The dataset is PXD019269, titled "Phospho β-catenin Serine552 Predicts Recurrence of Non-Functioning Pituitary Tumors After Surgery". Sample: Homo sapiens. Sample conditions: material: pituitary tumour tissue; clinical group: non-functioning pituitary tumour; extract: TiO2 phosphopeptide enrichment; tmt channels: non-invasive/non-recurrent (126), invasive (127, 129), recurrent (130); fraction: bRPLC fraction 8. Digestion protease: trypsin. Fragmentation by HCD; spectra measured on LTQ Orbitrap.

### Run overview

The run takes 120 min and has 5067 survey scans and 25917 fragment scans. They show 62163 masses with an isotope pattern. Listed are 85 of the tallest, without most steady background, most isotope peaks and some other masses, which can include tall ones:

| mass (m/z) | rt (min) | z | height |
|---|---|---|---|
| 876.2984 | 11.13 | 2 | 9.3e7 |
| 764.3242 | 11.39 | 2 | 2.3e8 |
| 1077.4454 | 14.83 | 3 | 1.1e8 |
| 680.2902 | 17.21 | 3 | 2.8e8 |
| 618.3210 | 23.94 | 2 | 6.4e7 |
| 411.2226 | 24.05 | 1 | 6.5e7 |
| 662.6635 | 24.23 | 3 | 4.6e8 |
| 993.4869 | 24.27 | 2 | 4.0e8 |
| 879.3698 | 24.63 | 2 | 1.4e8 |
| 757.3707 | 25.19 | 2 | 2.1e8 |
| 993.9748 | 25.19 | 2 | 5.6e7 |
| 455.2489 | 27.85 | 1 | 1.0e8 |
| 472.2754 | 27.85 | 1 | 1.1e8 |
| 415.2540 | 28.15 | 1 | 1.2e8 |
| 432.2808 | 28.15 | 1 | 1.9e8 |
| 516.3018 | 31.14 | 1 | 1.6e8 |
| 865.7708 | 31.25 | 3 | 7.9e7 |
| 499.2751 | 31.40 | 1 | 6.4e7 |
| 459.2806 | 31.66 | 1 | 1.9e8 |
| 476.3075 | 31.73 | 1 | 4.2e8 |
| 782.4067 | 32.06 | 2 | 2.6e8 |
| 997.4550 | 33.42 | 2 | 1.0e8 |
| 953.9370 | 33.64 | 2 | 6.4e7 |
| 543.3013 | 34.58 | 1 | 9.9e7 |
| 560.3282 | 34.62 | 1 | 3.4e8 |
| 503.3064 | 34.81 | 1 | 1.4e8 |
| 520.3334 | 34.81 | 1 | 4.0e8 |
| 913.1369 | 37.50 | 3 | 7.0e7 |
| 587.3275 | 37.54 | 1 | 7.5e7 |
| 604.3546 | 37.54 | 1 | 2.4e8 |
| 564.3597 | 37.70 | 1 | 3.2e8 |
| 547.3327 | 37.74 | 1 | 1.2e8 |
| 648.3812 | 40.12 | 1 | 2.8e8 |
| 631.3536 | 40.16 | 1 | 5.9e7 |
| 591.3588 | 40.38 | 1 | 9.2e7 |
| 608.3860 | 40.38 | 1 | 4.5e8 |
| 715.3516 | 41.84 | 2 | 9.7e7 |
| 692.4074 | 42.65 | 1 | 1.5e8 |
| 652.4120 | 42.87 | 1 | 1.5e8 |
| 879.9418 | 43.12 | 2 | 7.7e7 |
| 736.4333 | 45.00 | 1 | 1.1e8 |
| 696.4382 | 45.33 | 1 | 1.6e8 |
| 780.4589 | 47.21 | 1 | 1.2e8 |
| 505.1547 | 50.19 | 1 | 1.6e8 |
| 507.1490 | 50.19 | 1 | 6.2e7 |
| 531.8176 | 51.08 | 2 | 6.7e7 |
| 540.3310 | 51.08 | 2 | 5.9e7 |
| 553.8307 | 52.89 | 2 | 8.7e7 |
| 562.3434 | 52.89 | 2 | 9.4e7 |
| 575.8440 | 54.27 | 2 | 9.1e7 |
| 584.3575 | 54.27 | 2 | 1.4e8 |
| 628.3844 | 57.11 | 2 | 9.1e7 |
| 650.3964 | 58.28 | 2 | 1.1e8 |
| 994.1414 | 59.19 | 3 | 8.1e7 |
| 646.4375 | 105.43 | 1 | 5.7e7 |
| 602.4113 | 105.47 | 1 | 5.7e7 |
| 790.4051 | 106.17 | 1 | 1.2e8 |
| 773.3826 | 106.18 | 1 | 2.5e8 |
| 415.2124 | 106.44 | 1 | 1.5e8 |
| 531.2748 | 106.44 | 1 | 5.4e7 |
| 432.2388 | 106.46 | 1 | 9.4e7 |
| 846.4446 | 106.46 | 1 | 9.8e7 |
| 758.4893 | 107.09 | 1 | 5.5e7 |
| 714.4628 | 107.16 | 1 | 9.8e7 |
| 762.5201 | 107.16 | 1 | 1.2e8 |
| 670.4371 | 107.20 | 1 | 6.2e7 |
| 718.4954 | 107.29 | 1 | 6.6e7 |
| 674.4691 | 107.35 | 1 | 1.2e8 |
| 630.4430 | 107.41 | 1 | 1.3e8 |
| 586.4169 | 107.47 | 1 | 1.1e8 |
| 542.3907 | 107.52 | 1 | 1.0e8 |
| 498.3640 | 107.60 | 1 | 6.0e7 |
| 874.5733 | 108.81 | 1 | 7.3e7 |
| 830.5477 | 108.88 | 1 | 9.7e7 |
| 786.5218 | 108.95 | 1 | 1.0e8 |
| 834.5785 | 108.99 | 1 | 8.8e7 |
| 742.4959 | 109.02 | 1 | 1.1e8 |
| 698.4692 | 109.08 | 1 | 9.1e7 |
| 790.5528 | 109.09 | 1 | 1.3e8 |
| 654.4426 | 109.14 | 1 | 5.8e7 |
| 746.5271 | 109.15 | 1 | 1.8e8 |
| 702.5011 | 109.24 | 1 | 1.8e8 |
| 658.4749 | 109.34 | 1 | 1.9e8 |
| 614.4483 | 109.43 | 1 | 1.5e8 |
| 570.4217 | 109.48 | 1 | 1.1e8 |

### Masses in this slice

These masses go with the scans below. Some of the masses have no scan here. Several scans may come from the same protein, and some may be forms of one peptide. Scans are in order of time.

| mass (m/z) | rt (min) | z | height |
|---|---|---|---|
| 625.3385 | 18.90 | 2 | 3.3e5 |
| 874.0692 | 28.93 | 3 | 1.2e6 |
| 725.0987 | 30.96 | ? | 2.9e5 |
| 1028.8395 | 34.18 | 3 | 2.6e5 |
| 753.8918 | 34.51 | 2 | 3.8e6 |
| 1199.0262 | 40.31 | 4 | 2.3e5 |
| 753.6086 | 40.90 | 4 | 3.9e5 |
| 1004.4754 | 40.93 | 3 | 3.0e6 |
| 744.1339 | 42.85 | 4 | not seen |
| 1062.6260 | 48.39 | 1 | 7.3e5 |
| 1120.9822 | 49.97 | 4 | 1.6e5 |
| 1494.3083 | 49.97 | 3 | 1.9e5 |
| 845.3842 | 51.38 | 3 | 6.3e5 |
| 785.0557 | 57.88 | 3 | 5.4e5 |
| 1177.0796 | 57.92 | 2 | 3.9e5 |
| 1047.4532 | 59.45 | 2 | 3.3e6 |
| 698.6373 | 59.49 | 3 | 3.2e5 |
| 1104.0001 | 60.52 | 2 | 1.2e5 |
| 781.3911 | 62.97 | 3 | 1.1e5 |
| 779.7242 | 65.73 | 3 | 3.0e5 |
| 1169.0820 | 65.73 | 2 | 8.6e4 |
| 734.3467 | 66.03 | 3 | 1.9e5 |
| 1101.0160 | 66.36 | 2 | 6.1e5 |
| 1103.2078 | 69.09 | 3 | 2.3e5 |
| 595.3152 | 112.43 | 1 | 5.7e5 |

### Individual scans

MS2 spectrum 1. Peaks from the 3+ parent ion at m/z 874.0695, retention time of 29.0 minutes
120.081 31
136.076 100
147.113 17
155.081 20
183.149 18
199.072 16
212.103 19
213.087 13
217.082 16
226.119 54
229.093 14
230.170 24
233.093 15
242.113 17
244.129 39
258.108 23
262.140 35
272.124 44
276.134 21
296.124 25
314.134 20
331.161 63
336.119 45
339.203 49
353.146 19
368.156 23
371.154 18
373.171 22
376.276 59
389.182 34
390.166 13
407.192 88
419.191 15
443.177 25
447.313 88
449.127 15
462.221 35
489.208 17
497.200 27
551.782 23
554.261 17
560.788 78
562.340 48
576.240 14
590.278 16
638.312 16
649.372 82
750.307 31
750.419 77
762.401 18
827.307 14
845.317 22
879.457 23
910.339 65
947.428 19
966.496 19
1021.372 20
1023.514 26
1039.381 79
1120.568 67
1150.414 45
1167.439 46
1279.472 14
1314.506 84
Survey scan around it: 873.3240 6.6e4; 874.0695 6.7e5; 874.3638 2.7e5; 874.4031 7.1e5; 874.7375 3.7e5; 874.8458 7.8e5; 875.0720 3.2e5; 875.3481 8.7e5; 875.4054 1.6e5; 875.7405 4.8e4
Matches:
1. ESPLQTPTEDGSEEPGSETSDAK[TMT6plex] [confident]
Protein: Microtubule-associated protein tau (MAPT, P10636)
Fragment matches:
376.276,y1
447.313,y2
562.340,y3
649.372,y4
750.419,y5
879.457,y6
966.496,y7
1023.514,y8
1120.568,y9
560.788,y9²⁺
217.082,b2
314.134,b3
551.782,y9-H2O²⁺
199.072,b2-H2O
296.124,b3-H2O
638.312,b6-H2O
242.113,internal PGS
339.203,internal PLQ
371.154,internal EPGS
443.177,internal PTED
230.170,intact tag

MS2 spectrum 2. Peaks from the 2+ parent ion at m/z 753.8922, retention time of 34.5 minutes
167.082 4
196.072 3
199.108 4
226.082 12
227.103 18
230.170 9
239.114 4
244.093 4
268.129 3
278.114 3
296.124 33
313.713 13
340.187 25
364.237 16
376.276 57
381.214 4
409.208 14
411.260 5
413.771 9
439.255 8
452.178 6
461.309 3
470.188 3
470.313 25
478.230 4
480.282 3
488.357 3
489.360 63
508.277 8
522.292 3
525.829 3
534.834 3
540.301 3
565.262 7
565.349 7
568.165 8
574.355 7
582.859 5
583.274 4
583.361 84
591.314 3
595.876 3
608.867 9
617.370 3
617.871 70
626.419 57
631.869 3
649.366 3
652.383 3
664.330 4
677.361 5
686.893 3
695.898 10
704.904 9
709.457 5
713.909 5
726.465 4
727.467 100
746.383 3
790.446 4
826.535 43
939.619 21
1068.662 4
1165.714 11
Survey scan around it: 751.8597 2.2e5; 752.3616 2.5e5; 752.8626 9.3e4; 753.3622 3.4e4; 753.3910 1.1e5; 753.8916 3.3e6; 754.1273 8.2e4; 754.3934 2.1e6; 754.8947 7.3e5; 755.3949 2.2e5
Matches: no confident match

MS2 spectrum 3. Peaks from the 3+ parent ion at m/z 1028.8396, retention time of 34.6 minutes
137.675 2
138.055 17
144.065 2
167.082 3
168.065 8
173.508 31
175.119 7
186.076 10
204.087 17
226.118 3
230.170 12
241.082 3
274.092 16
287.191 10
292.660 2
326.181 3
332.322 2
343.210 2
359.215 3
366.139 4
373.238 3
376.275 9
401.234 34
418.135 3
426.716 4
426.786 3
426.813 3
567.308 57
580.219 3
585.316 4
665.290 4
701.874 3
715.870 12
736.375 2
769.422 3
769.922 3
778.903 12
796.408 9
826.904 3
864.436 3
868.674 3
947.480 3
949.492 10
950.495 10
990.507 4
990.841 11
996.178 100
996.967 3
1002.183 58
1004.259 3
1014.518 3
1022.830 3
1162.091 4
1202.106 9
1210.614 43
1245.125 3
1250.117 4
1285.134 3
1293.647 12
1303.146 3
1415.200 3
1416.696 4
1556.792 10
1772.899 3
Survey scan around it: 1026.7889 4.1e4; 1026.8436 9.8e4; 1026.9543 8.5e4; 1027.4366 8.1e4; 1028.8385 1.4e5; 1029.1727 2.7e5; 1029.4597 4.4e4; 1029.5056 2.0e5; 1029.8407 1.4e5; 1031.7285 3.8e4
Matches:
1. [TMT6plex]-GNPS[Phospho]PPAAGEGQRPPPPLC[Carbamidomethyl]VPGGGGGAPAR [probable]
Protein: Tetratricopeptide repeat protein 9A (TTC9, Q92623)
Fragment matches:
175.119,y1
343.210,y3
585.316,y7
796.408,y10
1556.792,y17
778.903,y17²⁺
949.492,y20²⁺
1162.091,y25²⁺
1210.614,y26²⁺
287.191,b1
401.234,b2
665.290,b4
326.181,y3-NH3
1202.106,y26-NH3²⁺
1245.125,y27-H3PO4²⁺
1293.647,y28-H3PO4²⁺
567.308,b4-H3PO4
715.870,b13-H3PO4²⁺
373.238,a2
996.178,precursor-H3PO4³⁺
1022.830,precursor-H2O³⁺
226.118,internal GAP
230.170,intact tag

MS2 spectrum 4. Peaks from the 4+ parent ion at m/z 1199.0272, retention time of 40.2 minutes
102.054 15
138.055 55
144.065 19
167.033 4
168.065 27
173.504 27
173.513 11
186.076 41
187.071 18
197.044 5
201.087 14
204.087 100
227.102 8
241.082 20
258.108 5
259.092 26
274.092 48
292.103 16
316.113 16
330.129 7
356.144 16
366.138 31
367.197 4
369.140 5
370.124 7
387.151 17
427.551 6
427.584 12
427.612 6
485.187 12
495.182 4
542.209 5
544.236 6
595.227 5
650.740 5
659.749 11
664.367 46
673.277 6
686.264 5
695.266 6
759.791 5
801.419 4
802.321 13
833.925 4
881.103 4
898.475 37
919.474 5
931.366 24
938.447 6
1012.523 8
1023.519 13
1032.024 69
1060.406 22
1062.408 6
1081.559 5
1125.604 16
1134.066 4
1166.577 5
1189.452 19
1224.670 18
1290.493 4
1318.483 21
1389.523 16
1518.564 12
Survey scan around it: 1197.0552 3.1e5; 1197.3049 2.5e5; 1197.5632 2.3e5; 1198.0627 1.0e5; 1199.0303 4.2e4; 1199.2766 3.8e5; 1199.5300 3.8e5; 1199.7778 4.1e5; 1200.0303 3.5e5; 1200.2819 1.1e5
Matches:
1. [TMT6plex]-T[Phospho]T[Phospho]IPEEEEEEEEAAGVVVEEELFHQQGTPRASN[Deamidated]RSC[Carbamidomethyl]AIM picked at isotope +1 [unlikely]
2. [TMT6plex]-T[Phospho]T[Phospho]IPEEEEEEEEAAGVVVEEELFHQ[Deamidated]QGTPRASNRSC[Carbamidomethyl]AIM picked at isotope +1 [unlikely]
3. [TMT6plex]-T[Phospho]T[Phospho]IPEEEEEEEEAAGVVVEEELFHQQ[Deamidated]GTPRASNRSC[Carbamidomethyl]AIM picked at isotope +1 [unlikely]
Protein: Lamin-B1 (LMNB1, P20700), if the peptide is right
Fragment matches (best match):
802.321,b4
931.366,b5
1060.406,b6
1189.452,b7
1318.483,b8
1290.493,a8
102.054,immonium E

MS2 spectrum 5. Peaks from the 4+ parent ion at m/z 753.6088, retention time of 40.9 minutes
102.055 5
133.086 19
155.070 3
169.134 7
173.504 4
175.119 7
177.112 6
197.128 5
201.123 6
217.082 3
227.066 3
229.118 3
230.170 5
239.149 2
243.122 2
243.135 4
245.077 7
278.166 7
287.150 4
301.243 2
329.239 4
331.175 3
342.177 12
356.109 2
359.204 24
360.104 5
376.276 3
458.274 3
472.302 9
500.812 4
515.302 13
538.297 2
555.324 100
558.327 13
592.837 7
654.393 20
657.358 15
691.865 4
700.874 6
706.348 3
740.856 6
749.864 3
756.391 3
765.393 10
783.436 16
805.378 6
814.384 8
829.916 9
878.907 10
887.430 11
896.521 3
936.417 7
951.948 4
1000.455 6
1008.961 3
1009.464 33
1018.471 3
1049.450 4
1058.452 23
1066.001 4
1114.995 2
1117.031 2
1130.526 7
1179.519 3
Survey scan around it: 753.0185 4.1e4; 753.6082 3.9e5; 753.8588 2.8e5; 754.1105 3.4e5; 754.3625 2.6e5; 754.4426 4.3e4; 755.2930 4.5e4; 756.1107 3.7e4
Matches:
1. [TMT6plex]-VADAK[TMT6plex]GDS[Phospho]ESEEDEDLEVPVPSR [confident]
Protein: cAMP-dependent protein kinase type II-alpha regulatory subunit (PRKAR2A, P13861)
Fragment matches:
175.119,y1
359.204,y3
458.274,y4
555.324,y5
278.166,y5²⁺
654.393,y6
783.436,y7
896.521,y8
329.239,b1
515.302,b3
472.302,b5²⁺
500.812,b6²⁺
558.327,b7²⁺
706.348,b9²⁺
749.864,b10²⁺
814.384,b11²⁺
878.907,b12²⁺
936.417,b13²⁺
1058.452,b15²⁺
1114.995,b16²⁺
1179.519,b17²⁺
342.177,y3-NH3
538.297,y5-NH3
592.837,b8-H3PO4²⁺
657.358,b9-H3PO4²⁺
700.874,b10-H3PO4²⁺
740.856,b10-H2O²⁺
765.393,b11-H3PO4²⁺
805.378,b11-H2O²⁺
829.916,b12-H3PO4²⁺
887.430,b13-H3PO4²⁺
951.948,b14-H3PO4²⁺
1009.464,b15-H3PO4²⁺
1049.450,b15-H2O²⁺
1066.001,b16-H3PO4²⁺
1130.526,b17-H3PO4²⁺
301.243,a1
169.134,internal VP-CO
197.128,internal VP
201.123,internal DL-CO
217.082,internal ES
227.066,internal ED-H2O
229.118,internal DL
243.135,internal LE
245.077,internal ED
360.104,internal DED
102.055,immonium E
230.170,intact tag

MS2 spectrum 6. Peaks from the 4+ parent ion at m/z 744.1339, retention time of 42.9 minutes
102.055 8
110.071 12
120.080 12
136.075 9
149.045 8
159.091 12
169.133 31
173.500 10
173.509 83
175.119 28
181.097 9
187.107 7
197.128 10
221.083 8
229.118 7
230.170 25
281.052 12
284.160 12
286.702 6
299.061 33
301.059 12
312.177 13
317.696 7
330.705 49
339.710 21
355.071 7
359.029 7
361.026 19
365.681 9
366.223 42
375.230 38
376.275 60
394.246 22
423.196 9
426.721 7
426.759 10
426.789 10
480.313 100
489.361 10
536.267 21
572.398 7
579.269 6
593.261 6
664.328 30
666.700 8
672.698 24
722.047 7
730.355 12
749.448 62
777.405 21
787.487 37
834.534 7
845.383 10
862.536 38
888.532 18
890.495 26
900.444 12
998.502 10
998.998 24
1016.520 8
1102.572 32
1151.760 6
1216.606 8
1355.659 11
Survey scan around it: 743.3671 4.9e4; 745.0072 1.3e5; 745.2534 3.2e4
Matches:
1. [TMT6plex]-HIPTALPVSGTLSSS[Phospho]NPDLLQSHHR [possible]
2. [TMT6plex]-HIPTALPVSGTLS[Phospho]SSNPDLLQSHHR [unlikely]
3. [TMT6plex]-HIPTALPVSGTLSS[Phospho]SNPDLLQSHHR [unlikely]
4. [TMT6plex]-HIPTALPVS[Phospho]GTLSSSNPDLLQSHHR [unlikely]
The peaks do not settle the modification site.
Protein: Rap guanine nucleotide exchange factor 2 (RAPGEF2, Q9Y4G8)
Fragment matches (best match):
175.119,y1
312.177,y2
536.267,y4
664.328,y5
777.405,y6
890.495,y7
1102.572,y9
1216.606,y10
480.313,b2
339.710,b4²⁺
749.448,b5
375.230,b5²⁺
862.536,b6
730.355,y13-H3PO4²⁺
330.705,b4-H2O²⁺
366.223,b5-H2O²⁺
834.534,a6
169.133,internal PV-CO
187.107,internal VS
197.128,internal PV
229.118,internal DL
284.160,internal PVS
110.071,immonium H
230.170,intact tag

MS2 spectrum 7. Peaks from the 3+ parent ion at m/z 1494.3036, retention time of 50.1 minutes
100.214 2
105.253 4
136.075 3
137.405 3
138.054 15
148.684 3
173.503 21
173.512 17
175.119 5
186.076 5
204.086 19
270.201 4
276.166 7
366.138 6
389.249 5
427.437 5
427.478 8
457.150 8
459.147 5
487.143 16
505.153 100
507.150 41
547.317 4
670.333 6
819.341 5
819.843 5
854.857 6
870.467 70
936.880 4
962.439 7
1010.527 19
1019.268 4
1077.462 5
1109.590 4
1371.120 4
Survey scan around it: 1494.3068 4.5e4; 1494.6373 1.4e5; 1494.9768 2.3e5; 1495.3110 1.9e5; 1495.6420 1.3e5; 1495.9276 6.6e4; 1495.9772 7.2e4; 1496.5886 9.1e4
Matches:
1. [TMT6plex]-HTSDYEDTDTEGGAYTDQELDETLNDEVGT[Phospho]PPESAITR [probable]
Protein: Isoform Short of Tight junction protein 1 (TJP1, Q07157-2) (or a close relative)
Fragment matches:
175.119,y1
276.166,y2
389.249,y3
547.317,y5
870.467,y8
670.333,b4
962.439,b6
1077.462,b7
819.341,b13²⁺
854.857,b14²⁺
1010.527,y10-H3PO4
1109.590,y11-H3PO4
136.075,immonium Y
819.843,b13²⁺+i

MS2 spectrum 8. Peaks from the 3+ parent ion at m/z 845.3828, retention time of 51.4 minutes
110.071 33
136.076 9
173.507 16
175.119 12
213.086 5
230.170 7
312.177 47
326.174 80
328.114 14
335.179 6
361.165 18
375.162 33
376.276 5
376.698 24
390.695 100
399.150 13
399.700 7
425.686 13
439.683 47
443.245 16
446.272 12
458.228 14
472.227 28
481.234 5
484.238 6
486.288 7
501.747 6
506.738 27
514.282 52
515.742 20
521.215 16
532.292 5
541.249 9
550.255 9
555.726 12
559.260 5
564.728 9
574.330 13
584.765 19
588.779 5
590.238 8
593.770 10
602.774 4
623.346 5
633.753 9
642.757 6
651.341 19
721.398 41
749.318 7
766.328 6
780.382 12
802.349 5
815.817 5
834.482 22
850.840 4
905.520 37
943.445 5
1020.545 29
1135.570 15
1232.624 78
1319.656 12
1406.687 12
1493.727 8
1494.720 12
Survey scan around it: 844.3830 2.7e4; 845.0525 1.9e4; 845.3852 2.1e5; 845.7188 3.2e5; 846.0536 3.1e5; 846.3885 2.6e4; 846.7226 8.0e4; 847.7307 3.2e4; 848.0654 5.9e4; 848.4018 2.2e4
Matches:
1. [TMT6plex]-S[Phospho]GSAHEYSSSPDDAIFQSLAR [likely]
2. [TMT6plex]-SGS[Phospho]AHEYSSSPDDAIFQSLAR [unlikely]
The peaks do not settle the modification site.
Protein: Carboxypeptidase E (CPE, P16870)
Fragment matches (best match):
175.119,y1
446.272,y4
574.330,y5
721.398,y6
834.482,y7
905.520,y8
1020.545,y9
1135.570,y10
1232.624,y11
1319.656,y12
1406.687,y13
1493.727,y14
749.318,b5
375.162,b5²⁺
439.683,b6²⁺
521.215,b7²⁺
564.728,b8²⁺
850.840,b14²⁺
443.245,b3-H3PO4
514.282,b4-H3PO4
651.341,b5-H3PO4
326.174,b5-H3PO4²⁺
780.382,b6-H3PO4
390.695,b6-H3PO4²⁺
943.445,b7-H3PO4
472.227,b7-H3PO4²⁺
515.742,b8-H3PO4²⁺
555.726,b8-H2O²⁺
559.260,b9-H3PO4²⁺
602.774,b10-H3PO4²⁺
642.757,b10-H2O²⁺
766.328,b13-H3PO4²⁺
213.086,internal PD
328.114,internal PDD
399.150,internal PDDA
110.071,immonium H
136.076,immonium Y
230.170,intact tag
1494.720,y14+i

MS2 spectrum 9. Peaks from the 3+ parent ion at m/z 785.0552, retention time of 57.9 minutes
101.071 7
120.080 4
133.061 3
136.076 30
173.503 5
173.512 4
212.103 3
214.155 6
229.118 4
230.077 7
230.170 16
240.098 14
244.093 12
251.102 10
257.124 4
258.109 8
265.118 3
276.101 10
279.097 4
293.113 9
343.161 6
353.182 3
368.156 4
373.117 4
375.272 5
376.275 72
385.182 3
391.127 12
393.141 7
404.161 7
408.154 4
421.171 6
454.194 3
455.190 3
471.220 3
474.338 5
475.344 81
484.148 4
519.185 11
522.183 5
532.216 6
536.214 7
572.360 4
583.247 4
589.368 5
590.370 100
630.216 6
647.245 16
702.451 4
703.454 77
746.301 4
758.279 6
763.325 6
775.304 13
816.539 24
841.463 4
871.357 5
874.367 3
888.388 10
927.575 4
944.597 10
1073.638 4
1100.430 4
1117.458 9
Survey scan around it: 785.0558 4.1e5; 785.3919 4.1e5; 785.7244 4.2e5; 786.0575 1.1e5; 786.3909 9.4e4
Matches:
1. DQM[Oxidation]QQQLNDYEQLLDVK[TMT6plex] [confident]
Protein: Lamin-B1 (LMNB1, P20700)
Fragment matches:
376.275,y1
475.344,y2
590.370,y3
703.454,y4
816.539,y5
944.597,y6
1073.638,y7
244.093,b2
391.127,b3
519.185,b4
647.245,b5
775.304,b6
888.388,b7
1117.458,b9
572.360,y3-H2O
927.575,y6-NH3
373.117,b3-H2O
455.190,b4-CH4SO
583.247,b5-CH4SO
630.216,b5-NH3
758.279,b6-NH3
871.357,b7-NH3
1100.430,b9-NH3
229.118,internal LD
230.077,internal ND
240.098,internal EQ-H2O
251.102,internal DY-CO
257.124,internal QQ
258.109,internal EQ
265.118,internal YE-CO
276.101,internal QM[Oxidation]
279.097,internal DY
293.113,internal YE
343.161,internal LND
385.182,internal QQQ
393.141,internal NDY
404.161,internal QM[Oxidation]Q
421.171,internal YEQ
471.220,internal QLND
522.183,internal NDYE
532.216,internal QM[Oxidation]QQ
101.071,immonium Q
136.076,immonium Y
230.170,intact tag

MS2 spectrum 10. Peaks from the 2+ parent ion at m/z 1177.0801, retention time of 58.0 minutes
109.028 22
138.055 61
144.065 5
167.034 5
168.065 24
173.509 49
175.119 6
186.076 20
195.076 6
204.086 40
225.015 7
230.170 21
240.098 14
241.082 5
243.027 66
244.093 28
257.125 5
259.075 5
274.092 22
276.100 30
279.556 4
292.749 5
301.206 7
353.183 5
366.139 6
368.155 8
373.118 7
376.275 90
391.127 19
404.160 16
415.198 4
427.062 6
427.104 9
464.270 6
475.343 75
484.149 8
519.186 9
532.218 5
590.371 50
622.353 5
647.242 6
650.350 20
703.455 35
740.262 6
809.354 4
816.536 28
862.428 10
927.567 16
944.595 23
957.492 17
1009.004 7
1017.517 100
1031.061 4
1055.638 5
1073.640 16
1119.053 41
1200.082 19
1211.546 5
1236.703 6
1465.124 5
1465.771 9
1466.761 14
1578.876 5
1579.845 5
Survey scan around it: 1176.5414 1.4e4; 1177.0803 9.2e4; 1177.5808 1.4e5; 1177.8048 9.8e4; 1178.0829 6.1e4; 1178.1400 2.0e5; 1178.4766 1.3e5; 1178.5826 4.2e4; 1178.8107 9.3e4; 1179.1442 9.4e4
The same neutral mass as scan 9, in a different charge state and at about the same time. Recurring here: that scan's b5, y1, y2, y3, y4, y5, y6 and y7.
Matches:
1. DQM[Oxidation]QQQLNDYEQLLDVK[TMT6plex] [confident]
Protein: Lamin-B1 (LMNB1, P20700)
Fragment matches:
376.275,y1
475.343,y2
590.371,y3
703.455,y4
816.536,y5
944.595,y6
1073.640,y7
1236.703,y8
1465.771,y10
244.093,b2
391.127,b3
519.186,b4
647.242,b5
927.567,y6-NH3
1055.638,y7-H2O
373.118,b3-H2O
404.160,internal QM[Oxidation]Q
532.218,internal QM[Oxidation]QQ
230.170,intact tag

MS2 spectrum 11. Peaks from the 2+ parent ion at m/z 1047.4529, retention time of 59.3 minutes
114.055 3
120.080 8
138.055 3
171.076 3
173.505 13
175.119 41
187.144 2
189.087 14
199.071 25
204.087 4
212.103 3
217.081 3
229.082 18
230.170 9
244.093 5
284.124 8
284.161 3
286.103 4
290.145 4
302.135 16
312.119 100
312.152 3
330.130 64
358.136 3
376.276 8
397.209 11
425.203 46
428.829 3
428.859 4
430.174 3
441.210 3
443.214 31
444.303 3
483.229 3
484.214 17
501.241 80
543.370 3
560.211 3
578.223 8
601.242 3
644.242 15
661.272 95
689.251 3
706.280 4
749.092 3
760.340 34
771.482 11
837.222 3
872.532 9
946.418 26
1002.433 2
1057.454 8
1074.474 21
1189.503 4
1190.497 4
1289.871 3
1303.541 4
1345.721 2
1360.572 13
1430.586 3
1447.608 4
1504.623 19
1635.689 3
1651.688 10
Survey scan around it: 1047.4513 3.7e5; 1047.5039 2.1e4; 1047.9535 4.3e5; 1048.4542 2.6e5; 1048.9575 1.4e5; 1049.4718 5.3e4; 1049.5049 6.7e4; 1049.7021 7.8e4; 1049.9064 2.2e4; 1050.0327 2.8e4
Matches:
1. [Acetyl]-ADTIFGSGNDQWVC[Carbamidomethyl]PNDR [confident]
Protein: Rab effector Noc2 (RPH3AL, Q9UNE2)
Fragment matches:
175.119,y1
290.145,y2
501.241,y4
661.272,y5
760.340,y6
946.418,y7
1074.474,y8
1189.503,y9
1303.541,y10
1360.572,y11
1447.608,y12
1504.623,y13
1651.688,y14
114.055,b1
229.082,b2
330.130,b3
443.214,b4
483.229,y4-H2O
484.214,y4-NH3
644.242,y5-NH3
1057.454,y8-NH3
1430.586,y12-NH3
312.119,b3-H2O
425.203,b4-H2O
302.135,a3
189.087,internal DT-CO
199.071,internal DT-H2O
212.103,internal PN
217.081,internal DT
244.093,internal DQ
358.136,internal NDQ
430.174,internal DQW
120.080,immonium F
1190.497,y9+i

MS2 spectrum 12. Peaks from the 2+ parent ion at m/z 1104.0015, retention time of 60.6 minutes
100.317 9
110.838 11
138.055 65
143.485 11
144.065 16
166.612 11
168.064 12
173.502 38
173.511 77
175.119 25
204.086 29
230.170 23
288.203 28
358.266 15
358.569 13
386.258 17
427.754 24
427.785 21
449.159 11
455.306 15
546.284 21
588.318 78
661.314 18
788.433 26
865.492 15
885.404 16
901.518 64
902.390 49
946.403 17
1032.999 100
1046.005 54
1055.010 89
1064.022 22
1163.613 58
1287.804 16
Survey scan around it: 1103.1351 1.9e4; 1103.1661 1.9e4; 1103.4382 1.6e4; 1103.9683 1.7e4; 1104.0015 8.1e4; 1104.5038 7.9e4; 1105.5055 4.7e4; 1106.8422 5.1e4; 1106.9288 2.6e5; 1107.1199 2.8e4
Matches:
1. [TMT6plex]-GVSDSLLFDTS[Phospho]DDEELR [probable]
2. [TMT6plex]-GVSDSLLFDT[Phospho]SDDEELR [unlikely]
The peaks do not settle the modification site.
Protein: Fasciculation and elongation protein zeta-2 (FEZ2, Q9UHY8)
Fragment matches (best match):
175.119,y1
288.203,y2
546.284,y4
661.314,y5
386.258,b2
588.318,b4
788.433,b6
901.518,b7
1163.613,b9
946.403,y8-H3PO4
358.266,a2
1055.010,precursor-H3PO4²⁺
230.170,intact tag

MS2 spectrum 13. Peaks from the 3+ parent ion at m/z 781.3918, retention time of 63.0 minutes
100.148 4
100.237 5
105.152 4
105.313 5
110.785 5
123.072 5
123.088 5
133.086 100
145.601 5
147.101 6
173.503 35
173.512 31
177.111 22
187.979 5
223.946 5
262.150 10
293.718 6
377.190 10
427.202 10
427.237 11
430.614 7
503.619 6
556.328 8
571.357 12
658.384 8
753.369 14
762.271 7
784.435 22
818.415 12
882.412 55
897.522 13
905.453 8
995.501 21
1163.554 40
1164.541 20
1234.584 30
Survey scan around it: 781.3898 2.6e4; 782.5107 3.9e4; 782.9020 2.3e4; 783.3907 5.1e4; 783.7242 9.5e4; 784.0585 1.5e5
Matches:
1. [TMT6plex]-SGS[Phospho]IVELIAGGGSSC[Carbamidomethyl]SPVLSR [possible]
2. [TMT6plex]-S[Phospho]GSIVELIAGGGSSC[Carbamidomethyl]SPVLSR [possible]
The peaks do not settle the modification site.
Protein: Huntingtin (HTT, P42858)
Fragment matches (best match):
262.150,y2
571.357,y5
658.384,y6
818.415,y7
905.453,y8
1163.554,y12
1234.584,y13
753.369,b5
882.412,b6
995.501,b7
556.328,b4-H3PO4
784.435,b6-H3PO4
897.522,b7-H3PO4

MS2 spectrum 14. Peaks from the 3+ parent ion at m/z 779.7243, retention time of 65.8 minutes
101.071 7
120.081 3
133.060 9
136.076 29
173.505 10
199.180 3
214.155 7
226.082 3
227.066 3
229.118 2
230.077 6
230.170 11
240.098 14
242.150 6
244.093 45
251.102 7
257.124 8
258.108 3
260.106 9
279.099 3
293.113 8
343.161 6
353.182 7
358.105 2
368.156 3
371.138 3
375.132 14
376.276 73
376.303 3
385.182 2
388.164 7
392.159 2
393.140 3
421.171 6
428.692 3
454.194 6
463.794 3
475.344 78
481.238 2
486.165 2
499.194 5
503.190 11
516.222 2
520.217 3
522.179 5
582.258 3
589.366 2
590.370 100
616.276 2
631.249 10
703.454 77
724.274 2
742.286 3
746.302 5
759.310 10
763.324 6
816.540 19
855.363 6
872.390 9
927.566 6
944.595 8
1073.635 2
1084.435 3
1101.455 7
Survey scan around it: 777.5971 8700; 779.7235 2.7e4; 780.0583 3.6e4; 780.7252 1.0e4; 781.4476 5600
Against scan 9, this peptide measures about 15.99 Da lighter. Recurring here: that scan's b2, y1, y2, y3, y4, y5, y6 and y7. Shifted by that mass: that scan's b3 to 375.132, b4 to 503.190, b5 to 631.249, b6 to 759.310, b7 to 872.390.
Matches:
1. DQMQQQLNDYEQLLDVK[TMT6plex] [confident]
Protein: Lamin-B1 (LMNB1, P20700)
Fragment matches:
376.276,y1
475.344,y2
590.370,y3
703.454,y4
816.540,y5
944.595,y6
1073.635,y7
244.093,b2
375.132,b3
503.190,b4
631.249,b5
759.310,b6
872.390,b7
1101.455,b9
927.566,y6-NH3
463.794,y6-H2O²⁺
226.082,b2-H2O
227.066,b2-NH3
358.105,b3-NH3
486.165,b4-NH3
742.286,b6-NH3
855.363,b7-NH3
1084.435,b9-NH3
214.155,internal QL-CO
229.118,internal LD
230.077,internal ND
240.098,internal EQ-H2O
242.150,internal QL
251.102,internal DY-CO
257.124,internal QQ
258.108,internal EQ
260.106,internal QM
279.099,internal DY
293.113,internal YE
343.161,internal LND
385.182,internal QQQ
388.164,internal QMQ
393.140,internal NDY
421.171,internal YEQ
516.222,internal QMQQ
522.179,internal NDYE
101.071,immonium Q
136.076,immonium Y
230.170,intact tag

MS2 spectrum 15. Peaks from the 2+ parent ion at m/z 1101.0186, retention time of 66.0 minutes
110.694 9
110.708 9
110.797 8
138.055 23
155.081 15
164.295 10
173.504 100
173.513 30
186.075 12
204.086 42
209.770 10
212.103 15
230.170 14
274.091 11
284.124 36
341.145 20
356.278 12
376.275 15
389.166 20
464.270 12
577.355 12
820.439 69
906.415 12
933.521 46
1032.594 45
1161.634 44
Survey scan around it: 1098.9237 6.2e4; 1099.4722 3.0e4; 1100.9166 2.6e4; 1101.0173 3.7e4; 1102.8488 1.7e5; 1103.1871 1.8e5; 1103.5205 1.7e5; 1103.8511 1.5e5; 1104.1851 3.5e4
Matches:
1. [TMT6plex]-AYLQDLVEGM[Oxidation]DFQGPGES [probable]
Protein: Interferon regulatory factor 3 (IRF3, Q14653)
Fragment matches:
389.166,y4
464.270,b2
577.355,b3
820.439,b5
933.521,b6
1032.594,b7
1161.634,b8
212.103,internal GPG
284.124,internal PGE
341.145,internal GPGE
230.170,intact tag

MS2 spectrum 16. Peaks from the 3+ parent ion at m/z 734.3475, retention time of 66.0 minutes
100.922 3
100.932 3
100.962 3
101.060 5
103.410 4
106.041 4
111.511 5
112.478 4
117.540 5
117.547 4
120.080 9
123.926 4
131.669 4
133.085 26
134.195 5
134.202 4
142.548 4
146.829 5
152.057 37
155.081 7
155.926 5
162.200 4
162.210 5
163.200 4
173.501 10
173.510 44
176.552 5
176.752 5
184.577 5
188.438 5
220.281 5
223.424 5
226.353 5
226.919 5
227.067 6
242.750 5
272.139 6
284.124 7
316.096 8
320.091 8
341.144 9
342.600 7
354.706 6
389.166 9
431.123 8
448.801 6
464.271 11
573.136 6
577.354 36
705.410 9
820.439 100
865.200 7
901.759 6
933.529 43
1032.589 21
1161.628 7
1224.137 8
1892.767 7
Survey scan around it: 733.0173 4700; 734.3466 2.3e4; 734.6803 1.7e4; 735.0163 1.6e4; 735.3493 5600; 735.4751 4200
Same neutral mass as scan 15, in a different charge state and at about the same time. Recurring here: that scan's b2, b3, b5, b6, b7, b8 and y4.
Matches:
1. [TMT6plex]-AYLQDLVEGM[Oxidation]DFQGPGES [probable]
Protein: Interferon regulatory factor 3 (IRF3, Q14653)
Fragment matches:
389.166,y4
464.271,b2
577.354,b3
705.410,b4
820.439,b5
933.529,b6
1032.589,b7
1161.628,b8
155.081,internal GP
284.124,internal PGE
320.091,internal GM[Oxidation]D
341.144,internal GPGE
120.080,immonium F

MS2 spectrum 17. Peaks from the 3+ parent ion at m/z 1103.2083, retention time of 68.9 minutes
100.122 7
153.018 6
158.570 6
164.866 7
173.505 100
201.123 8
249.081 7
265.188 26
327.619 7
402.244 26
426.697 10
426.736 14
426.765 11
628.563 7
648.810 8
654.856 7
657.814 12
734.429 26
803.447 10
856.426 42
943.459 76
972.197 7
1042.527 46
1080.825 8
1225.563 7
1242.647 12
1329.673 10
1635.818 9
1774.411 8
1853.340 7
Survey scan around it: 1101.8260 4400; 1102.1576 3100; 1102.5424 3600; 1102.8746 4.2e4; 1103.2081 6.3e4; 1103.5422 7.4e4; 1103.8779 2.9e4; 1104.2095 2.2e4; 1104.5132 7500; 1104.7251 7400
Matches:
1. [TMT6plex]-IYIDS[Phospho]PTNTSISAASFSSLVSPQGGDGVAR picked at isotope +1 [likely]
Protein: Sphingomyelin phosphodiesterase 3 (SMPD3, Q9NY59), if the peptide is right
Fragment matches:
402.244,y4
856.426,y9
943.459,y10
1042.527,y11
1242.647,y13
1329.673,y14
734.429,b4
803.447,b5-H3PO4
201.123,internal SI

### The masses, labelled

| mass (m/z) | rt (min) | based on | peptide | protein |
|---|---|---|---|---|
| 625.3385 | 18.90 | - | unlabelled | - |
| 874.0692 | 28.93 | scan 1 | ESPLQTPTEDGSEEPGSETSDAK[TMT6plex] | MAPT |
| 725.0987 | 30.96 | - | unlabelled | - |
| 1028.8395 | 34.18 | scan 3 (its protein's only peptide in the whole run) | [TMT6plex]-GNPS[Phospho]PPAAGEGQRPPPPLC[Carbamidomethyl]VPGGGGGAPAR | TTC9 (rests on one peptide) |
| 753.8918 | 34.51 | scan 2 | unlabelled | - |
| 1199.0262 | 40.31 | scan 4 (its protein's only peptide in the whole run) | [TMT6plex]-T[Phospho]T[Phospho]IPEEEEEEEEAAGVVVEEELFHQQGTPRASN[Deamidated]RSC[Carbamidomethyl]AIM picked at isotope +1 (only a guess) | LMNB1, if the peptide is right (rests on one peptide) |
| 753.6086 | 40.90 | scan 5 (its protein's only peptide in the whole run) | [TMT6plex]-VADAK[TMT6plex]GDS[Phospho]ESEEDEDLEVPVPSR | PRKAR2A (rests on one peptide) |
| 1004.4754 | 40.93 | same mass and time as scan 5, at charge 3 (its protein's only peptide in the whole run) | [TMT6plex]-VADAK[TMT6plex]GDS[Phospho]ESEEDEDLEVPVPSR | PRKAR2A (rests on one peptide) |
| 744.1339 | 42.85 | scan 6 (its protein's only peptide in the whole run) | [TMT6plex]-HIPTALPVSGTLSSS[Phospho]NPDLLQSHHR (site uncertain) | RAPGEF2 (rests on one peptide) |
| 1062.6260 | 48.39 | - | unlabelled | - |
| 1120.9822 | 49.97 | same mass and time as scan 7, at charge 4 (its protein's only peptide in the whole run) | [TMT6plex]-HTSDYEDTDTEGGAYTDQELDETLNDEVGT[Phospho]PPESAITR | TJP1 (or a close relative) (rests on one peptide) |
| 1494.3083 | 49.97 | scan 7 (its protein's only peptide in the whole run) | [TMT6plex]-HTSDYEDTDTEGGAYTDQELDETLNDEVGT[Phospho]PPESAITR | TJP1 (or a close relative) (rests on one peptide) |
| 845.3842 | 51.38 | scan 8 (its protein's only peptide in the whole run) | [TMT6plex]-S[Phospho]GSAHEYSSSPDDAIFQSLAR (site uncertain) | CPE (rests on one peptide) |
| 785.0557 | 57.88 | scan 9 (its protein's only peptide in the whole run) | DQM[Oxidation]QQQLNDYEQLLDVK[TMT6plex] | LMNB1 (rests on one peptide) |
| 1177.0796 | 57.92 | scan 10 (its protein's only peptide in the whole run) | DQM[Oxidation]QQQLNDYEQLLDVK[TMT6plex] | LMNB1 (rests on one peptide) |
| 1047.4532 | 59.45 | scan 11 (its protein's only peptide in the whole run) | [Acetyl]-ADTIFGSGNDQWVC[Carbamidomethyl]PNDR | RPH3AL (rests on one peptide) |
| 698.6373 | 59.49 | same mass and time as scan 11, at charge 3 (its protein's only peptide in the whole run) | [Acetyl]-ADTIFGSGNDQWVC[Carbamidomethyl]PNDR | RPH3AL (rests on one peptide) |
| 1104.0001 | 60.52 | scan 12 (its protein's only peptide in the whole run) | [TMT6plex]-GVSDSLLFDTS[Phospho]DDEELR (site uncertain) | FEZ2 (rests on one peptide) |
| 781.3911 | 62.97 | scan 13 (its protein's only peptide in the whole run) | [TMT6plex]-SGS[Phospho]IVELIAGGGSSC[Carbamidomethyl]SPVLSR (site uncertain) | HTT (rests on one peptide) |
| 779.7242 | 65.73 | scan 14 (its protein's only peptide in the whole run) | DQMQQQLNDYEQLLDVK[TMT6plex] | LMNB1 (rests on one peptide) |
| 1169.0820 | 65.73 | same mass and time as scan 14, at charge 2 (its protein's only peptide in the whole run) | DQMQQQLNDYEQLLDVK[TMT6plex] | LMNB1 (rests on one peptide) |
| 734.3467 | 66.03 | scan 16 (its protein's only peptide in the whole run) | [TMT6plex]-AYLQDLVEGM[Oxidation]DFQGPGES | IRF3 (rests on one peptide) |
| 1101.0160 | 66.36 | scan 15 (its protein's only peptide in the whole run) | [TMT6plex]-AYLQDLVEGM[Oxidation]DFQGPGES | IRF3 (rests on one peptide) |
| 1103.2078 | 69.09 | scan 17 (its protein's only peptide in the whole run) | [TMT6plex]-IYIDS[Phospho]PTNTSISAASFSSLVSPQGGDGVAR picked at isotope +1 (uncertain) | SMPD3, if the peptide is right (rests on one peptide) |
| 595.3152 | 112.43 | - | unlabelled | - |